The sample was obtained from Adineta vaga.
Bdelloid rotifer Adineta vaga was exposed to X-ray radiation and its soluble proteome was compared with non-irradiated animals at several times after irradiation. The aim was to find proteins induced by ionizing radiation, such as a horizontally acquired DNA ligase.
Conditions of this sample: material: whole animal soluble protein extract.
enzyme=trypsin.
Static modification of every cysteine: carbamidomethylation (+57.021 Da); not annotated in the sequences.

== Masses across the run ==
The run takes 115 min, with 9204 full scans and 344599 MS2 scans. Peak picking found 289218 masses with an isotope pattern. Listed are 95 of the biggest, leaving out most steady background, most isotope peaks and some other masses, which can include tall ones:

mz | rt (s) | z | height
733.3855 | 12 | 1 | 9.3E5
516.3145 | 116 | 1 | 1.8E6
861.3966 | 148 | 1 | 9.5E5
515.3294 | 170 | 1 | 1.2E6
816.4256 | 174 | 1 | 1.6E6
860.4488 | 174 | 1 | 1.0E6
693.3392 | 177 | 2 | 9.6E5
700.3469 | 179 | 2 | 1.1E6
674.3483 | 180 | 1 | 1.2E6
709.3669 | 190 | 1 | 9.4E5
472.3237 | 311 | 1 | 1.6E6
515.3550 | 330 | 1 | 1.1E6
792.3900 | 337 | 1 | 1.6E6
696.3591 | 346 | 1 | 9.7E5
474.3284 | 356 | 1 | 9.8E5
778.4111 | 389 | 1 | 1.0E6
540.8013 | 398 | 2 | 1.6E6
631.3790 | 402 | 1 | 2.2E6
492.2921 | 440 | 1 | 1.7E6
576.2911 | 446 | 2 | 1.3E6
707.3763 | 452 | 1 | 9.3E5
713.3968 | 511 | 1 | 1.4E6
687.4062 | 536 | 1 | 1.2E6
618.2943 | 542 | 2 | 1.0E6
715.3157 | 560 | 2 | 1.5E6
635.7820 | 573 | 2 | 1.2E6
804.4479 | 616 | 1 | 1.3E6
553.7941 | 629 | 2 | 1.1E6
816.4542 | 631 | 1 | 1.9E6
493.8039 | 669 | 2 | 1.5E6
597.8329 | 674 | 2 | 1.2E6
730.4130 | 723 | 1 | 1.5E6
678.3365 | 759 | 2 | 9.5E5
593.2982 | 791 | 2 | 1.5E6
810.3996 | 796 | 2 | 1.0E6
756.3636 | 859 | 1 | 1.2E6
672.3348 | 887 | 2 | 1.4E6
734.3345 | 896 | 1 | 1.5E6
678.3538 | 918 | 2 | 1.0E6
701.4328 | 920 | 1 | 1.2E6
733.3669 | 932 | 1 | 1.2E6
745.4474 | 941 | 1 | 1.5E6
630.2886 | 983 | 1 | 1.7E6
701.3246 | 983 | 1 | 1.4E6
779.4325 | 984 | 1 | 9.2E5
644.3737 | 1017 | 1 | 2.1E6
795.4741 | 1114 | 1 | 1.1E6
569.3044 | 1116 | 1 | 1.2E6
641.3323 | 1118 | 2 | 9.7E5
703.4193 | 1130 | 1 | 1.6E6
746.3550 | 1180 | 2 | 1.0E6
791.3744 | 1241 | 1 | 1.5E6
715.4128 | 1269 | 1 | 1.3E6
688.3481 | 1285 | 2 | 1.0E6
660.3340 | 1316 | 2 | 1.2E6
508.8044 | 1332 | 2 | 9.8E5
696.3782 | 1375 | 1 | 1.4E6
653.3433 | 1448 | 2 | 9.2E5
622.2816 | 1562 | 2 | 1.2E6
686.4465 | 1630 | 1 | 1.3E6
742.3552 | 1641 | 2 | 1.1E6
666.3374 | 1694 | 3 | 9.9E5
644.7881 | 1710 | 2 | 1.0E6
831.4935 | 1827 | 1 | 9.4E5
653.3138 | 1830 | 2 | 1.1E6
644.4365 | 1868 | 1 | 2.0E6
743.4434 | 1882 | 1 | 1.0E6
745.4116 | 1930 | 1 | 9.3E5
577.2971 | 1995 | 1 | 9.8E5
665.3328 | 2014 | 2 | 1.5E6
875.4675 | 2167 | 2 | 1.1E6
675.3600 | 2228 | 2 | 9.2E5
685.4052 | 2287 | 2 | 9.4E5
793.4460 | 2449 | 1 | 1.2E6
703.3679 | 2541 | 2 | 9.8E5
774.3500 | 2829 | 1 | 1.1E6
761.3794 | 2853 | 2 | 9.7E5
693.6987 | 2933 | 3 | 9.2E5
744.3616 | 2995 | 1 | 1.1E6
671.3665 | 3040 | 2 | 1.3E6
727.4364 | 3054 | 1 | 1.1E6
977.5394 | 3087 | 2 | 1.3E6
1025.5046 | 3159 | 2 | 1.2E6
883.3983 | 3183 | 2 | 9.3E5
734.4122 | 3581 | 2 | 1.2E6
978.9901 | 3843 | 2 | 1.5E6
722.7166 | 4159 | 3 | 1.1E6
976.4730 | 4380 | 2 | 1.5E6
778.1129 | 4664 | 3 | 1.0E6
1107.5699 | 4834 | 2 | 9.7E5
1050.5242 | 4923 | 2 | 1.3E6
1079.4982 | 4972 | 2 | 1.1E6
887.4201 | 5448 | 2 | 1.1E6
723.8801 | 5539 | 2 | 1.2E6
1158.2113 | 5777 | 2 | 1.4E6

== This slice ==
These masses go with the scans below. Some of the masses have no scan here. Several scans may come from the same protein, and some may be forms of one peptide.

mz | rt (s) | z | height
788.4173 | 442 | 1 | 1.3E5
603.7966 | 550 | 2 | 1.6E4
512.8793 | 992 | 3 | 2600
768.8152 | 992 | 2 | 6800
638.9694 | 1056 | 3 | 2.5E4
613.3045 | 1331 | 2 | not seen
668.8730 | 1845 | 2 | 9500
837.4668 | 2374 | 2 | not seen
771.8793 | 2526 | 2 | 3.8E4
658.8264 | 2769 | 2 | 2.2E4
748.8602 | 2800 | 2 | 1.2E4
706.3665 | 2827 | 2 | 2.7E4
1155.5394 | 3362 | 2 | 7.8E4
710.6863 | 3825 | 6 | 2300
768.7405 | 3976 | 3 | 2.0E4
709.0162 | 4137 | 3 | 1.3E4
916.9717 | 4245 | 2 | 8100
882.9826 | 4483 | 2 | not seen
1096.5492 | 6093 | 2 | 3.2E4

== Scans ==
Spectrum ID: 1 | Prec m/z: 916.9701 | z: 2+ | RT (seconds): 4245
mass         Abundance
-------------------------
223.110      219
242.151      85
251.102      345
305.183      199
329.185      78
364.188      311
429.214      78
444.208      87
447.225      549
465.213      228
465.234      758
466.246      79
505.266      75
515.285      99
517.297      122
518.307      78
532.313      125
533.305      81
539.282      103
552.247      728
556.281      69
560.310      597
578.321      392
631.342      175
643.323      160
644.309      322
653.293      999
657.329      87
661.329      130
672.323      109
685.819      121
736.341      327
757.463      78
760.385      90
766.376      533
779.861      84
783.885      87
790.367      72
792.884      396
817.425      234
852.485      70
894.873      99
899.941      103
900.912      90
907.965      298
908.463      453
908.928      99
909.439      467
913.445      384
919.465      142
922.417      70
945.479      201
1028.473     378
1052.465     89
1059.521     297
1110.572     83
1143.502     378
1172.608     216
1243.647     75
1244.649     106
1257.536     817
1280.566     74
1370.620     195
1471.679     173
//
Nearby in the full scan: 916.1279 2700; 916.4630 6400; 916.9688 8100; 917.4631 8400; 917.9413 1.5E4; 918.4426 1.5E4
Matched peaks:
  242.151 b2+
  329.185 b3+
  517.297 y4+
  631.342 y5+
  643.323 b6-H2O+
  644.309 b6-NH3+
  661.329 b6+
  817.425 y6+
  907.965 parent-H2O++
  908.463 parent-NH3++
  945.479 y7+
  1059.521 y8+
  1172.608 y9+
  1243.647 y10+
  1244.649 y10+ iso1
Peptide call: QLSFNALNQWNEQIK
Probability correct: 99%
Other candidates: nothing close
Likely interfering peptide: SYITLNDDFLTSCTGK, 2+, precursor 917.93. Ions: b2+ 251.102, y3+ 305.183, b3+ 364.188, y4+ 465.213, b4+ 465.234, y5+ 552.247, b5+ 578.321, y6+ 653.293, y7+ 766.376, y8+ 913.445, b8+ 922.417, y9+ 1028.473, y10+ 1143.502, y11+ 1257.536, y12+ 1370.620, y13+ 1471.679

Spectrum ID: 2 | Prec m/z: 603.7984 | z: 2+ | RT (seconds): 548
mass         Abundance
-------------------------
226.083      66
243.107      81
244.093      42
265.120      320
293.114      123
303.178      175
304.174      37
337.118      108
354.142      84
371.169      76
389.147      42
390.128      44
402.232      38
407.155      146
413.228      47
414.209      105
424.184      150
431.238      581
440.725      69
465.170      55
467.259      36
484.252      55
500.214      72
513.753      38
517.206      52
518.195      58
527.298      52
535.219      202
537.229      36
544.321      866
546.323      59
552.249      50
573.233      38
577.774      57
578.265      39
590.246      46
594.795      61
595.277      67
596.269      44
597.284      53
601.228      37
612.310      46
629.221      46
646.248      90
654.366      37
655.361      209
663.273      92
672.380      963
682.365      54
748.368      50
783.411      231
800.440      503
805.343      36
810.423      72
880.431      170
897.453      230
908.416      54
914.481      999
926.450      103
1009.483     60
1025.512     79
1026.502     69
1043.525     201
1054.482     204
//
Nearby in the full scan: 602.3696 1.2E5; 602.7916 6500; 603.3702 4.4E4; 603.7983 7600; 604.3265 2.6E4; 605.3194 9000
Matched peaks:
  226.083 internal EN-H2O
  243.107 internal NQ
  244.093 internal EN
  265.120 a2+
  293.114 b2+
  303.178 y2+
  371.169 internal NQQ
  389.147 b3-H2O+
  390.128 b3-NH3+
  407.155 b3+
  413.228 y3-H2O+
  414.209 y3-NH3+
  431.238 y3+
  484.252 internal NQQL
  500.214 internal ENQQ
  513.753 y8-NH3++
  517.206 b4-H2O+
  527.298 y4-NH3+
  535.219 b4+
  544.321 y4+
  594.795 parent-H2O++
  646.248 b5-NH3+
  663.273 b5+
  672.380 y5+
  783.411 y6-NH3+
  800.440 y6+
  897.453 y7-NH3+
  914.481 y7+
  1025.512 y8-H2O+
  1026.502 y8-NH3+
  1043.525 y8+
Peptide call: YENQQLQQR
Probability correct: 99%
Other candidates: nothing close

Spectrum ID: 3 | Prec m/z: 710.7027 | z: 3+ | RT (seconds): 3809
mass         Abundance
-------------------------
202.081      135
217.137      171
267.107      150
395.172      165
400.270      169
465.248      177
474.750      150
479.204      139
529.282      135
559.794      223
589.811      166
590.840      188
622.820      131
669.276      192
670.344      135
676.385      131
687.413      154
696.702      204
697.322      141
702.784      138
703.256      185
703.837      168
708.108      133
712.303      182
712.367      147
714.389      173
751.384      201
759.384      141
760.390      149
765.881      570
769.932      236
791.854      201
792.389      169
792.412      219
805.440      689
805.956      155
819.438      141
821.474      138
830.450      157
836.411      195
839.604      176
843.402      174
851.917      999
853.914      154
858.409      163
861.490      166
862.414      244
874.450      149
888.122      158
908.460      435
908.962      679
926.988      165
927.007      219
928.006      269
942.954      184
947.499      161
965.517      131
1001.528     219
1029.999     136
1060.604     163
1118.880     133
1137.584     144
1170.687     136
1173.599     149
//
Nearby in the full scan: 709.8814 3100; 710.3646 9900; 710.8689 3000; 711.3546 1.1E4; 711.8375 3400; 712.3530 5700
Matched peaks: none made
Peptide call: unknown

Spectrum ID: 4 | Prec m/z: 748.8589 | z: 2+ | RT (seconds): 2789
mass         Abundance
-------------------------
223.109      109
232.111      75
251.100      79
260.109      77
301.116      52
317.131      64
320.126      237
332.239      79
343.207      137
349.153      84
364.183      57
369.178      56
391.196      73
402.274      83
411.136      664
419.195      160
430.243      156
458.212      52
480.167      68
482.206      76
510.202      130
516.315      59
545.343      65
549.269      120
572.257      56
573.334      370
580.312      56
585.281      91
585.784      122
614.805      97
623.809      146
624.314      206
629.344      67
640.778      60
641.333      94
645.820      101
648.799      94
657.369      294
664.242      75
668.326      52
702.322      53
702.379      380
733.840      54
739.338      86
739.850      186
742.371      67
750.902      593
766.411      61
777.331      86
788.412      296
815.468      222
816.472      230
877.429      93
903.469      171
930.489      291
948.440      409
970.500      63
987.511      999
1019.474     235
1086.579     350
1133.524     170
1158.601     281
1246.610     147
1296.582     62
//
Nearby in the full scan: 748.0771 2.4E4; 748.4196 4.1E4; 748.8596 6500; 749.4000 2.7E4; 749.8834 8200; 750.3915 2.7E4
Matched peaks:
  223.109 a2+
  232.111 internal CV-CO
  251.100 b2+
  260.109 internal CV
  301.116 internal EGN
  402.274 y4+
  411.136 b3+
  482.206 a4+
  510.202 b4+
  516.315 y5+
  573.334 y6+
  614.805 y12-H2O++
  623.809 y12++
  624.314 y12++ iso1
  664.242 b6-H2O+
  702.379 y7+
  739.850 parent-H2O++
  777.331 b7-H2O+
  815.468 y8+
  816.472 y8+ iso1
  930.489 y9+
  987.511 y10+
  1086.579 y11+
  1246.610 y12+
Peptide call: SYCVGDIEGNALAK
Probability correct: 99%
Other candidates: nothing close

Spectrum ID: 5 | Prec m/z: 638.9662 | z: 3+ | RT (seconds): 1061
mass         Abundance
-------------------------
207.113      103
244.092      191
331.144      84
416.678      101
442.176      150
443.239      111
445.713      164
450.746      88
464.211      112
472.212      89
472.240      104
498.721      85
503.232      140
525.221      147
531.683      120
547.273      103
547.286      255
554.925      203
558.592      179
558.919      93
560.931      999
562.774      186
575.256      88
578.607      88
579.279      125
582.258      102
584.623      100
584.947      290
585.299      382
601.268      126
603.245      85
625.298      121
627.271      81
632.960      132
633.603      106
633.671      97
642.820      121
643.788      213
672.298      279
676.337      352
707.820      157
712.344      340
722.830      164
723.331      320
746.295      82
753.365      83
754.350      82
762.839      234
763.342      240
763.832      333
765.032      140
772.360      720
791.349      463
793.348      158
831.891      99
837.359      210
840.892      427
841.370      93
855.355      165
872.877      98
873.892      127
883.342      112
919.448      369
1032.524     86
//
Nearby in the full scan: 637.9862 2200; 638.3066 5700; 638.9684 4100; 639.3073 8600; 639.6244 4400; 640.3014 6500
Matched peaks:
  207.113 a2+
  442.176 b7++
  498.721 b8++
  547.286 y5+
  560.931 y14+++
  562.774 b9++
  585.299 y10++
  632.960 parent-H2O+++
  642.820 y11++
  676.337 y6+
  722.830 y12++
  746.295 b6+
  763.342 y13-H2O++
  772.360 y13++
  791.349 y7+
  831.891 y14-H2O++
  840.892 y14++
  855.355 a7+
  883.342 b7+
  919.448 y8+
  1032.524 y9+
Peptide call: YAHVCDHLKDEETAAR
Probability correct: 99%
Other candidates: nothing close

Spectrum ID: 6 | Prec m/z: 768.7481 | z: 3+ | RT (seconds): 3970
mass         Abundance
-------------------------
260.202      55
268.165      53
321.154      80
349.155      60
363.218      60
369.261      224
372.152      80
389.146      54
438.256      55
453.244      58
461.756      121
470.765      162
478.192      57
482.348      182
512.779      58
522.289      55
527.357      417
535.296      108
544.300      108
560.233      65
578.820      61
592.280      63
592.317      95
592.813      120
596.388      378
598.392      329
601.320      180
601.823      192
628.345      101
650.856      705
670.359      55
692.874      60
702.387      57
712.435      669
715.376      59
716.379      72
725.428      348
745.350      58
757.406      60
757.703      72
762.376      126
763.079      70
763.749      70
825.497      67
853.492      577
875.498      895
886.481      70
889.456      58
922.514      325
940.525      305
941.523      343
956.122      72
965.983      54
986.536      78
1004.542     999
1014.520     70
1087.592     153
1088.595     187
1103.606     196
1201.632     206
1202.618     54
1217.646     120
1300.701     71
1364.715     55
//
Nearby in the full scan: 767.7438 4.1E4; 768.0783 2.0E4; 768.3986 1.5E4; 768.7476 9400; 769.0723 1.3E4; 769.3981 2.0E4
Matched peaks:
  260.202 y2+
  268.165 internal PAV
  349.155 internal YNA
  438.256 y8++
  527.357 y5+
  592.317 b10-H2O++
  598.392 y6+
  601.320 b10++
  601.823 b10++ iso1
  650.856 b11++
  712.435 y7+
  715.376 b12++
  763.079 parent-NH3+++
  875.498 y8+
  889.456 b15++
  986.536 y9-H2O+
  1004.542 y9+
  1014.520 b18-NH3++
  1103.606 y10+
  1201.632 b10+
  1300.701 b11+
Peptide call: KLLIN(-17.03)EQTYDVEYNAPAVIK
Probability correct: 20%
Other candidates: KLLINEQ(-17.03)TYDVEYNAPAVIK (15%)
Positional isomers that this scan does not fully resolve.

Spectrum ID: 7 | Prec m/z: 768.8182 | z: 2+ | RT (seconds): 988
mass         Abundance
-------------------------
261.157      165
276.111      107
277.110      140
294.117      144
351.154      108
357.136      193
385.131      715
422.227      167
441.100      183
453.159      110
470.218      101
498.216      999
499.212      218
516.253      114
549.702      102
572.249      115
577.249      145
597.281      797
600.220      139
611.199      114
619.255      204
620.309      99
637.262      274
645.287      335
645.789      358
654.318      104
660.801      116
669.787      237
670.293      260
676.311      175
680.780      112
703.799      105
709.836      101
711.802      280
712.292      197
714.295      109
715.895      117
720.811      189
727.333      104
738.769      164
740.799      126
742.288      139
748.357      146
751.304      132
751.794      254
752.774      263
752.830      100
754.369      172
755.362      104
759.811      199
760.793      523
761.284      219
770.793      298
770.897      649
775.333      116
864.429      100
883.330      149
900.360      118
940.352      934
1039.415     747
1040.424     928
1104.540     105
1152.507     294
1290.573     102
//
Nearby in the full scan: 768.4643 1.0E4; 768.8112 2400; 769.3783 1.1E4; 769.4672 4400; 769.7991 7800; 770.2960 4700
Matched peaks:
  357.136 a3+
  385.131 b3+
  470.218 a4+
  498.216 b4+
  597.281 b5+
  619.255 y5-H2O+
  637.262 y5+
  645.287 y11++
  645.789 y11++ iso1
  759.811 parent-H2O++
  883.330 y7+
  900.360 b8+
  940.352 y8+
  1039.415 y9+
  1040.424 y9+ iso1
  1152.507 y10+
Peptide call: SCHLVGMDSCQDK
Probability correct: 99%
Other candidates: nothing close

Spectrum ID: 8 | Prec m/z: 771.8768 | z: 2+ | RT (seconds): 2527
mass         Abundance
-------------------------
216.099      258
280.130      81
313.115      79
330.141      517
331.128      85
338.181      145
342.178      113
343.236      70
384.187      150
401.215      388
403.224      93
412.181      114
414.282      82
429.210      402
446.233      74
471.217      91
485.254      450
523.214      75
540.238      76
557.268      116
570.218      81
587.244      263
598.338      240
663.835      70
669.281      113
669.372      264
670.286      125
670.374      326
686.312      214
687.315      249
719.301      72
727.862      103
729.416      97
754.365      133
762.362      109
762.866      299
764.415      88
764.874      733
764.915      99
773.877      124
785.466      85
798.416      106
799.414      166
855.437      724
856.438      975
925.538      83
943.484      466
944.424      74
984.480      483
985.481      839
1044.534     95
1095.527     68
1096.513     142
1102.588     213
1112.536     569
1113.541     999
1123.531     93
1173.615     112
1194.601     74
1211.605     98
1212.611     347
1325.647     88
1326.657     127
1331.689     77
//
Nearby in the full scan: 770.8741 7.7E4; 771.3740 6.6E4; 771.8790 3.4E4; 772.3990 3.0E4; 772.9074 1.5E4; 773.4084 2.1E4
Matched peaks:
  313.115 b3-H2O+
  331.128 b3+
  338.181 y2+
  342.178 internal NVQ
  412.181 b4-H2O+
  471.217 internal ENVQ
  485.254 y3+
  540.238 b5-H2O+
  598.338 y4+
  669.281 b6-H2O+
  669.372 y5+
  670.286 b6-H2O+ iso1
  670.374 y5+ iso1
  727.862 y12++
  762.362 parent-H2O++
  762.866 parent-NH3++
  798.416 y6+
  799.414 y6+ iso1
  855.437 y7+
  856.438 y7+ iso1
  984.480 y8+
  985.481 y8+ iso1
  1095.527 y9-NH3+
  1112.536 y9+
  1113.541 y9+ iso1
  1194.601 y10-NH3+
  1211.605 y10+
  1212.611 y10+ iso1
  1325.647 y11+
  1326.657 y11+ iso1
Peptide call: SENVQEGEAIFYR isolated at M+1
Probability correct: 90%
Other candidates: nothing close

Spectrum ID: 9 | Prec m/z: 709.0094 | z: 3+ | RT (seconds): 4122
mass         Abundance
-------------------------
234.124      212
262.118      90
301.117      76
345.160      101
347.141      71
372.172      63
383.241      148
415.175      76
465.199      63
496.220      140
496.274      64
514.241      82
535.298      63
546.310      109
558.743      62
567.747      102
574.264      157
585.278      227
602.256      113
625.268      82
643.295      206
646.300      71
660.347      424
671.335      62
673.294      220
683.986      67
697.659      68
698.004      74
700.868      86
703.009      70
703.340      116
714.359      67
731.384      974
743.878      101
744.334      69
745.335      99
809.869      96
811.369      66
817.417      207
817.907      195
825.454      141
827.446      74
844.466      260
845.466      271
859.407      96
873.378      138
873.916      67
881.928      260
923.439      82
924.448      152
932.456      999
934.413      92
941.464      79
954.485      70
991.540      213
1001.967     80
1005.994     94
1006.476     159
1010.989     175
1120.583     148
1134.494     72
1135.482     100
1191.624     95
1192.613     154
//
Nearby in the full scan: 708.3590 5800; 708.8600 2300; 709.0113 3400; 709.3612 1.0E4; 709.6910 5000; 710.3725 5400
Matched peaks:
  234.124 a2+
  262.118 b2+
  345.160 b3-H2O+
  383.241 y3+
  415.175 internal NYH
  465.199 internal TEFS
  496.274 y8++
  514.241 internal NYHV
  546.310 y4+
  558.743 b10-H2O++
  567.747 b10++
  660.347 y5+
  703.009 parent-H2O+++
  703.340 parent-NH3+++
  714.359 y6-NH3+
  731.384 y6+
  743.878 y13++
  817.417 y14++
  827.446 y7-NH3+
  844.466 y7+
  845.466 y7+ iso1
  881.928 y15++
  923.439 y16-H2O++
  932.456 y16++
  934.413 b8+
  991.540 y8+
  1005.994 y17++
  1120.583 y9+
  1134.494 b10+
  1191.624 y10+
Peptide call: NFTEFSHAAEFLANYHVK
Probability correct: 99%
Other candidates: nothing close

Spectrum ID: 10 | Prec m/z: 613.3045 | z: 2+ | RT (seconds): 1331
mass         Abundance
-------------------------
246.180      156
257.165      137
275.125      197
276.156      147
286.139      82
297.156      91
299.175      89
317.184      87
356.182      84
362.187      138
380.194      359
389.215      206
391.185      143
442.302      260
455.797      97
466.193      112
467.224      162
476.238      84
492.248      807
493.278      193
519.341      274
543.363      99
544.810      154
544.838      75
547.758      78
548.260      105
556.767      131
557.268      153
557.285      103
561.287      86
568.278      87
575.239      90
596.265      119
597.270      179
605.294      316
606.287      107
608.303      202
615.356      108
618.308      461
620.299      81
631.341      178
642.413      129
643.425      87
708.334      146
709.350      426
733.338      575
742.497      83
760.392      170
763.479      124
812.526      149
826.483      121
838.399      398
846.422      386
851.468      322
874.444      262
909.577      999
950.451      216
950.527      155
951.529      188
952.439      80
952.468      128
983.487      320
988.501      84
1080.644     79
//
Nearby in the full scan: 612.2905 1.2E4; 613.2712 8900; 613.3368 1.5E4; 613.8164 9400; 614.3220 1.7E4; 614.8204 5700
Matched peaks:
  276.156 y2+
  286.139 internal IDG
  362.187 b3-H2O+
  380.194 b3+
  391.185 y3+
  492.248 y9++
  493.278 b4+
  547.758 y10-H2O++
  548.260 y10-NH3++
  556.767 y10++
  557.268 y10++ iso1
  561.287 y5+
  608.303 b5+
  618.308 y6+
  733.338 y7+
  846.422 y8+
  950.451 b9+
  983.487 y9+
Peptide call: IEHIDGGLDEK
Probability correct: 99%
Other candidates: nothing close

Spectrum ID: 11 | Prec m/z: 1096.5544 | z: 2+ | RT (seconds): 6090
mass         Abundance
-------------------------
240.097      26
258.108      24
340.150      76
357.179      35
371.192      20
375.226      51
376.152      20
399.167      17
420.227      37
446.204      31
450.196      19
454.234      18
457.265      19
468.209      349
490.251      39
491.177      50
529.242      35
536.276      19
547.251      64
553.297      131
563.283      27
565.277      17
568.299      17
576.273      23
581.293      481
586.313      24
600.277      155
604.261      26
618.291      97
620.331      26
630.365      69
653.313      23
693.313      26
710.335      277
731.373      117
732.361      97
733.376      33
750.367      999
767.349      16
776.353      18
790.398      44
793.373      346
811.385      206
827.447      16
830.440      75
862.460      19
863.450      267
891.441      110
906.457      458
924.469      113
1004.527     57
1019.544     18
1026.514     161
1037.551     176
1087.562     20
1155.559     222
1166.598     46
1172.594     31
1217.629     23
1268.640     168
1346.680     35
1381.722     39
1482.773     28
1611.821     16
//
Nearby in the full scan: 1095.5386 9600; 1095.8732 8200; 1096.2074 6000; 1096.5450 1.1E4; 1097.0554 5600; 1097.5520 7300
Matched peaks:
  420.227 y3+
  630.365 y5+
  790.398 y6+
  891.441 y7+
  1004.527 y8+
  1087.562 parent-H2O++
  1217.629 y10+
  1346.680 y11+
Peptide call: (+42.01)-ASNFTALVENVITCPICLK
Probability correct: 85%
Other candidates: nothing close

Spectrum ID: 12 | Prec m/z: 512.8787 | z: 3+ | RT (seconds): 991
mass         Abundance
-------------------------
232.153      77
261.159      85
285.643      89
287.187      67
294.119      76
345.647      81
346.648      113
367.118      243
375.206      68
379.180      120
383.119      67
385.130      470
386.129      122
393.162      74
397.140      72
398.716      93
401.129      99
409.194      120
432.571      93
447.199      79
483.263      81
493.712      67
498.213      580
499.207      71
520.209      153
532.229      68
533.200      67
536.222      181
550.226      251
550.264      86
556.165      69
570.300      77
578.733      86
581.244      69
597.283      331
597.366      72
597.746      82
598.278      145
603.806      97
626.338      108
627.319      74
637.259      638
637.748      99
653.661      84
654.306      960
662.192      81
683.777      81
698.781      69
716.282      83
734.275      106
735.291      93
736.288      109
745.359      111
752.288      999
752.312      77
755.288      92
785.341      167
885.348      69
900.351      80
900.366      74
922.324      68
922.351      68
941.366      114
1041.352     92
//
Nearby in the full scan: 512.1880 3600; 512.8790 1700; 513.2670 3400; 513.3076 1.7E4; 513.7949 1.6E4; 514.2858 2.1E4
Same neutral mass as scan 7, at another charge and at about the same time. Recurring here: that scan's b3+, b4+, b5+, b8+ and y5+.
Matched peaks:
  367.118 b3-H2O+
  385.130 b3+
  498.213 b4+
  520.209 y9++
  532.229 y4-H2O+
  533.200 y4-NH3+
  550.226 y4+
  597.283 b5+
  637.259 y5+
  654.306 b6+
  716.282 y12-H2O++
  734.275 y6-H2O+
  752.288 y6+
  785.341 b7+
  900.366 b8+
  922.351 y8-H2O+
Peptide call: SCHLVGMDSCQDK
Probability correct: 99%
Other candidates: nothing close

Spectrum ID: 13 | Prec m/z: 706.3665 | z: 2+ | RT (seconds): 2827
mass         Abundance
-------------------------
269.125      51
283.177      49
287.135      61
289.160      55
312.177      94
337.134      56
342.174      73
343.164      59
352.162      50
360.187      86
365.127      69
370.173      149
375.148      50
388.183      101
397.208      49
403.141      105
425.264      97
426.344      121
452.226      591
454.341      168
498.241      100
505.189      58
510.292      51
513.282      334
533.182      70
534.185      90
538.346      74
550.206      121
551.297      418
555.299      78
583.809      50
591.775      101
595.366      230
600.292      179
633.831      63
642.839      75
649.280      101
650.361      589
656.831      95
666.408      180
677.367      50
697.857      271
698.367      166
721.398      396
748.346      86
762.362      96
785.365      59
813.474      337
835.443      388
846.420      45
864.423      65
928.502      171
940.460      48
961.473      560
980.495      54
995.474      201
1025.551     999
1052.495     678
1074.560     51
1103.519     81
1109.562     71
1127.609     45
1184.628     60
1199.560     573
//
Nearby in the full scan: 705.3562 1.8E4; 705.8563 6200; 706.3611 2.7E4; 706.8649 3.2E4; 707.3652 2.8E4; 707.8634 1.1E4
Matched peaks:
  289.160 y2+
  365.127 internal FGC
  403.141 internal GCNA
  452.226 y3+
  498.241 y8++
  551.297 y4+
  591.775 y10-NH3++
  600.292 y10++
  650.361 y5+
  656.831 y11++
  697.857 parent-NH3++
  721.398 y6+
  762.362 b7+
  835.443 y7+
  995.474 y8+
  1052.495 y9+
  1199.560 y10+
Peptide call: VIFGCNAVVYNR
Probability correct: 99%
Other candidates: nothing close

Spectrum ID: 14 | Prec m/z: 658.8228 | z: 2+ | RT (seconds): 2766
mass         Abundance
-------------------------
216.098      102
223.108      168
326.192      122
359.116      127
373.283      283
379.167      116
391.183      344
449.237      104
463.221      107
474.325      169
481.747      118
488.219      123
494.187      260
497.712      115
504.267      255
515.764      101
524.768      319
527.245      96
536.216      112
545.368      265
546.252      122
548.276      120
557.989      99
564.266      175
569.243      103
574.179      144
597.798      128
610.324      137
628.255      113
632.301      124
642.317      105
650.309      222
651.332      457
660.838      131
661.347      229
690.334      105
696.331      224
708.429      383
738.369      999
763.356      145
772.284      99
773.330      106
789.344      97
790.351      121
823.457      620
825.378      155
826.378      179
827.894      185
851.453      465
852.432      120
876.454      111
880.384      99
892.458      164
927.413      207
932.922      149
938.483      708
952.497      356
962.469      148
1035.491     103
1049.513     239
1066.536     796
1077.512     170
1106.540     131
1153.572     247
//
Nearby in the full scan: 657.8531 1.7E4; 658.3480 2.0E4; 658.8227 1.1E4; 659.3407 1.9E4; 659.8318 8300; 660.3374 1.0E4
Matched peaks:
  223.108 a2+
  373.283 y3+
  449.237 internal YATL
  474.325 y4+
  494.187 b4+
  524.768 y9-H2O++
  545.368 y5+
  650.309 parent-NH3++
  708.429 y6+
  772.284 b6+
  823.457 y7+
  952.497 y8+
  1049.513 y9-NH3+
  1066.536 y9+
Peptide call: SYNEDYATLIK
Probability correct: 99%
Other candidates: nothing close

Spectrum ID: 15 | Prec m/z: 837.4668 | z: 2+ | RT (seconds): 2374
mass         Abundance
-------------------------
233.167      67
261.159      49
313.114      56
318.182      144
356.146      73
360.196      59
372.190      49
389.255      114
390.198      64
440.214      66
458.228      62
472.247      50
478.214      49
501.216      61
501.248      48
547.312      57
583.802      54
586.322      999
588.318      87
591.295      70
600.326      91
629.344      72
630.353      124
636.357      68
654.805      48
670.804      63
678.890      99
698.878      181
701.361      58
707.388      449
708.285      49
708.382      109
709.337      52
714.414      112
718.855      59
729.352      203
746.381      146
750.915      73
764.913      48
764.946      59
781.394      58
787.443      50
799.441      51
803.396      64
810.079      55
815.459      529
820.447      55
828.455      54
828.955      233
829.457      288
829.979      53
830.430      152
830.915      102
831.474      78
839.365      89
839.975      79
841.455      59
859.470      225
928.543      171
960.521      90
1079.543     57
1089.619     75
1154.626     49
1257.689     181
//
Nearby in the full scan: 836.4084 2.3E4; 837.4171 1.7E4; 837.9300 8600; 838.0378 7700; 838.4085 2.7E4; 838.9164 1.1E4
Matched peaks:
  233.167 a2+
  261.159 b2+
  318.182 b3+
  372.190 y3-H2O+
  390.198 y3+
  440.214 internal PVNE
  472.247 y4-NH3+
  586.322 y5+
  600.326 b6-H2O+
  629.344 y11++
  678.890 y12++
  698.878 y13-NH3++
  707.388 y13++
  714.414 y6+
  729.352 b7-NH3+
  746.381 b7+
  815.459 y7+
  828.455 parent-H2O++
  828.955 parent-NH3++
  829.457 parent-NH3++ iso1
  831.474 a8+
  841.455 b8-H2O+
  859.470 b8+
  928.543 y8+
  960.521 b9+
  1257.689 y11+
Peptide call: FLGVSNQITKPVNEK
Probability correct: 99%
Other candidates: nothing close

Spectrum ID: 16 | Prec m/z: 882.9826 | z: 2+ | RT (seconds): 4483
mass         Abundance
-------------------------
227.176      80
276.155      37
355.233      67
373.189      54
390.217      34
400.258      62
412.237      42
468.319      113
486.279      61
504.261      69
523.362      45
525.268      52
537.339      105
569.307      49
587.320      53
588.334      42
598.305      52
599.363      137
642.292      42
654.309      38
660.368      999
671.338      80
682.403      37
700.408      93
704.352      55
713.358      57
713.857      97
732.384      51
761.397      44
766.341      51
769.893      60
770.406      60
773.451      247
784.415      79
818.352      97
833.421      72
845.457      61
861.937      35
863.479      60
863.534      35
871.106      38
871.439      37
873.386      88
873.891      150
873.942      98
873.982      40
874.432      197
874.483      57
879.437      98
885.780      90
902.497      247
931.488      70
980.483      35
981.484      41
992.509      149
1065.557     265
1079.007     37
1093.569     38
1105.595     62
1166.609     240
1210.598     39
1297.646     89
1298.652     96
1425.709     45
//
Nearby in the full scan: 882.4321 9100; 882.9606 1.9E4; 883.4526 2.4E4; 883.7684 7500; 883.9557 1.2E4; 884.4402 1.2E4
Matched peaks:
  227.176 b2+
  355.233 internal LIQ
  373.189 internal IQM
  468.319 b4+
  486.279 internal LIQM
  599.363 b5+
  682.403 b6-H2O+
  700.408 b6+
  704.352 y12-H2O++
  713.358 y12++
  713.857 y12++ iso1
  769.893 y13++
  845.457 b7-H2O+
  863.479 b7+
  873.982 parent-H2O++
  874.483 parent-H2O++ iso1
  902.497 y8+
  1065.557 y9+
  1166.609 y10+
  1297.646 y11+
  1298.652 y11+ iso1
  1425.709 y12+
Peptide call: ILIQMTYDIPSTTIR
Probability correct: 90%
Other candidates: nothing close

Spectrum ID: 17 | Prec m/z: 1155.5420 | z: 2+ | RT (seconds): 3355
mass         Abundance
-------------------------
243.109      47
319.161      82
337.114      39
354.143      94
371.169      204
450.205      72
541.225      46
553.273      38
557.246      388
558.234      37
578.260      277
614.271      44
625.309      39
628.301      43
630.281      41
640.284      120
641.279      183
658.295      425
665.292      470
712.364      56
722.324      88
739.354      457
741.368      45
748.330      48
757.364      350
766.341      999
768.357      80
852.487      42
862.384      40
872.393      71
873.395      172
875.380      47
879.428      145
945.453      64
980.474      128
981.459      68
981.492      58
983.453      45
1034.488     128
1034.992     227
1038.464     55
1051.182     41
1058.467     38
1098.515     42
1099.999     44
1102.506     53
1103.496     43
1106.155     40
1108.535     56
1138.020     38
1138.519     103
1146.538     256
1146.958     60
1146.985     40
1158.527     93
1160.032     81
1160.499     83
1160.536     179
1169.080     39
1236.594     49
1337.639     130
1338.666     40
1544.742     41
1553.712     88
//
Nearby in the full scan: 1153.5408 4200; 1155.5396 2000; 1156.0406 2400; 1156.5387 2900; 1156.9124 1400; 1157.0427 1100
Matched peaks: none made
Peptide call: unknown

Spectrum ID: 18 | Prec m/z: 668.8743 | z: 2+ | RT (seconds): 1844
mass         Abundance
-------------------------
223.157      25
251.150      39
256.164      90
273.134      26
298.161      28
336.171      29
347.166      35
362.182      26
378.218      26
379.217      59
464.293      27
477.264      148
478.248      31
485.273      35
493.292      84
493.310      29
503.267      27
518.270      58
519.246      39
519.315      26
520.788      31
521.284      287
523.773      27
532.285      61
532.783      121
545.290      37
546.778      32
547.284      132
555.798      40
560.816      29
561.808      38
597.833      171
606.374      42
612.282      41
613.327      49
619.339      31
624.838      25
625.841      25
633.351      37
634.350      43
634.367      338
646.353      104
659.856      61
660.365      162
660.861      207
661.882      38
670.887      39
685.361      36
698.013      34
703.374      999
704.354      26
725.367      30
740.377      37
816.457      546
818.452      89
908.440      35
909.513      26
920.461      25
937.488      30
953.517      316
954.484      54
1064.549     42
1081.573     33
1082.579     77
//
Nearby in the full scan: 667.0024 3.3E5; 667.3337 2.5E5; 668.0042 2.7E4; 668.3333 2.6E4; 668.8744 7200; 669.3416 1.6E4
Matched peaks:
  223.157 internal HI-CO
  251.150 internal HI
  256.164 b3+
  347.166 y3+
  477.264 y9++
  493.292 a5+
  503.267 b5-H2O+
  521.284 b5+
  532.285 y10-H2O++
  532.783 y10-NH3++
  547.284 y5+
  597.833 y11++
  606.374 a6+
  624.838 y12-NH3++
  633.351 y12++
  634.367 b6+
  646.353 y6+
  685.361 y7-H2O+
  703.374 y7+
  816.457 y8+
  953.517 y9+
  1064.549 y10-NH3+
  1081.573 y10+
Peptide call: AALQHIGVTVGDR
Probability correct: 99%
Other candidates: nothing close

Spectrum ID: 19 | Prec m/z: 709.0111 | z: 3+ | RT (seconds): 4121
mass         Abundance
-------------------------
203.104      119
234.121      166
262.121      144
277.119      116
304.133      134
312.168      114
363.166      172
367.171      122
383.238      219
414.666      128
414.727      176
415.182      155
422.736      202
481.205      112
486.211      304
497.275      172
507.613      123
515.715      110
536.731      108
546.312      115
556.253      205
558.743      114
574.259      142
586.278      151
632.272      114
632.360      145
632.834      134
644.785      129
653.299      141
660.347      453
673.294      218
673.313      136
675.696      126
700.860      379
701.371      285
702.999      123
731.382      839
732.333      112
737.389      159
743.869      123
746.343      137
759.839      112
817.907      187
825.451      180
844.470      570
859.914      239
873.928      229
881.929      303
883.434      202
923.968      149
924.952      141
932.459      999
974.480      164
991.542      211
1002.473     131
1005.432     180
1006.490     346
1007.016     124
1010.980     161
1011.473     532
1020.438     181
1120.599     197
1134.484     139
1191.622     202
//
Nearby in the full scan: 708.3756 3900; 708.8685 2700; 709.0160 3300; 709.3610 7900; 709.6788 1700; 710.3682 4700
The same precursor as scan 9 and at about the same time. Recurring here: that scan's y6+, y7+, y8+, y9+, y10+, y13++, y15++ and y16++.
Matched peaks:
  234.121 a2+
  262.121 b2+
  277.119 internal EF
  363.166 b3+
  367.171 internal SHAA
  383.238 y3+
  422.736 y7++
  486.211 internal ANYH
  546.312 y4+
  558.743 b10-H2O++
  632.272 b11-H2O++
  660.347 y5+
  702.999 parent-H2O+++
  731.382 y6+
  743.869 y13++
  844.470 y7+
  881.929 y15++
  932.459 y16++
  991.542 y8+
  1005.432 b9+
  1120.599 y9+
  1134.484 b10+
  1191.622 y10+
Peptide call: NFTEFSHAAEFLANYHVK
Probability correct: 99%
Other candidates: nothing close

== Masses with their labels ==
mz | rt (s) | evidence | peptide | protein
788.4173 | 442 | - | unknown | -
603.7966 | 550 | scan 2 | YENQQLQQR | B box-type domain-containing protein (A0A815XB11)
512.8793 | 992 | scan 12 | SCHLVGMDSCQDK | Leucine carboxyl methyltransferase 1 (A0A813SVU2)
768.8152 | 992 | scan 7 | SCHLVGMDSCQDK | Leucine carboxyl methyltransferase 1 (A0A813SVU2)
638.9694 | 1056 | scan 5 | YAHVCDHLKDEETAAR | Cdc23 domain-containing protein (A0A818PRH6)
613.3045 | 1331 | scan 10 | IEHIDGGLDEK | Leucine carboxyl methyltransferase 1 (A0A813SVU2)
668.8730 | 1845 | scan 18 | AALQHIGVTVGDR | Acetoacetyl-CoA synthetase (A0A814RKF3)
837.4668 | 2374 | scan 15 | FLGVSNQITKPVNEK | Smr domain-containing protein (A0A814E5P5)
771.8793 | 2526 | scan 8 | SENVQEGEAIFYR isolated at M+1 | Endonuclease/exonuclease/phosphatase domain-containing protein (A0A814W2J1)
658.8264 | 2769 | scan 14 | SYNEDYATLIK | Endonuclease/exonuclease/phosphatase domain-containing protein (A0A814W2J1)
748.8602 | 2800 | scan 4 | SYCVGDIEGNALAK | Cdc23 domain-containing protein (A0A818PRH6)
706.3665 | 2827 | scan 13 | VIFGCNAVVYNR | Acetoacetyl-CoA synthetase (A0A814RKF3)
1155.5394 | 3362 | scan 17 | unknown | -
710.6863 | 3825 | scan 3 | unknown | -
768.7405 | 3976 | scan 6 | KLLIN(-17.03)EQTYDVEYNAPAVIK (only a guess) | Endonuclease/exonuclease/phosphatase domain-containing protein (A0A814W2J1), if the peptide is right
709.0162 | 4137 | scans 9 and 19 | NFTEFSHAAEFLANYHVK | Cdc23 domain-containing protein (A0A818PRH6)
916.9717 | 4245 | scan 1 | QLSFNALNQWNEQIK | Smr domain-containing protein (A0A814E5P5)
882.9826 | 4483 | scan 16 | ILIQMTYDIPSTTIR | Endonuclease/exonuclease/phosphatase domain-containing protein (A0A814W2J1)
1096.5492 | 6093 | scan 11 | (+42.01)-ASNFTALVENVITCPICLK | B box-type domain-containing protein (A0A815XB11)

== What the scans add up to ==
- Scans 1 and 15: 2 peptides of Smr domain-containing protein (XAT740_LOCUS11299, A0A814E5P5, Adineta ricciae). These scans cover residues 1116-1130 and 1225-1239 of its 1518 residues.
- Scans 2 and 11: 2 peptides of B box-type domain-containing protein (BJG266_LOCUS30551, A0A815XB11, Adineta steineri). These scans cover residues 2-20 and 439-447 of its 568 residues.
- Scans 4, 5, 9 and 19: 3 peptides of Cdc23 domain-containing protein (IZO911_LOCUS38428, A0A818PRH6, Adineta steineri). These scans cover residues 465-494 and 510-527 of its 601 residues.
- Scans 7, 10 and 12: 2 peptides of Leucine carboxyl methyltransferase 1 (XAT740_LOCUS2956, A0A813SVU2, Adineta ricciae). These scans cover residues 238-250 and 286-296 of its 326 residues.
- Scans 8, 14 and 16: 3 peptides of Endonuclease/exonuclease/phosphatase domain-containing protein (OKA104_LOCUS18099, A0A814W2J1, Adineta steineri). These scans cover residues 57-71, 382-394 and 532-542 of its 621 residues. Scan 6 may belong here too.
- Scans 13 and 18: 2 peptides of Acetoacetyl-CoA synthetase (EDS130_LOCUS21696, A0A814RKF3, Adineta ricciae). These scans cover residues 135-147 and 195-206 of its 288 residues.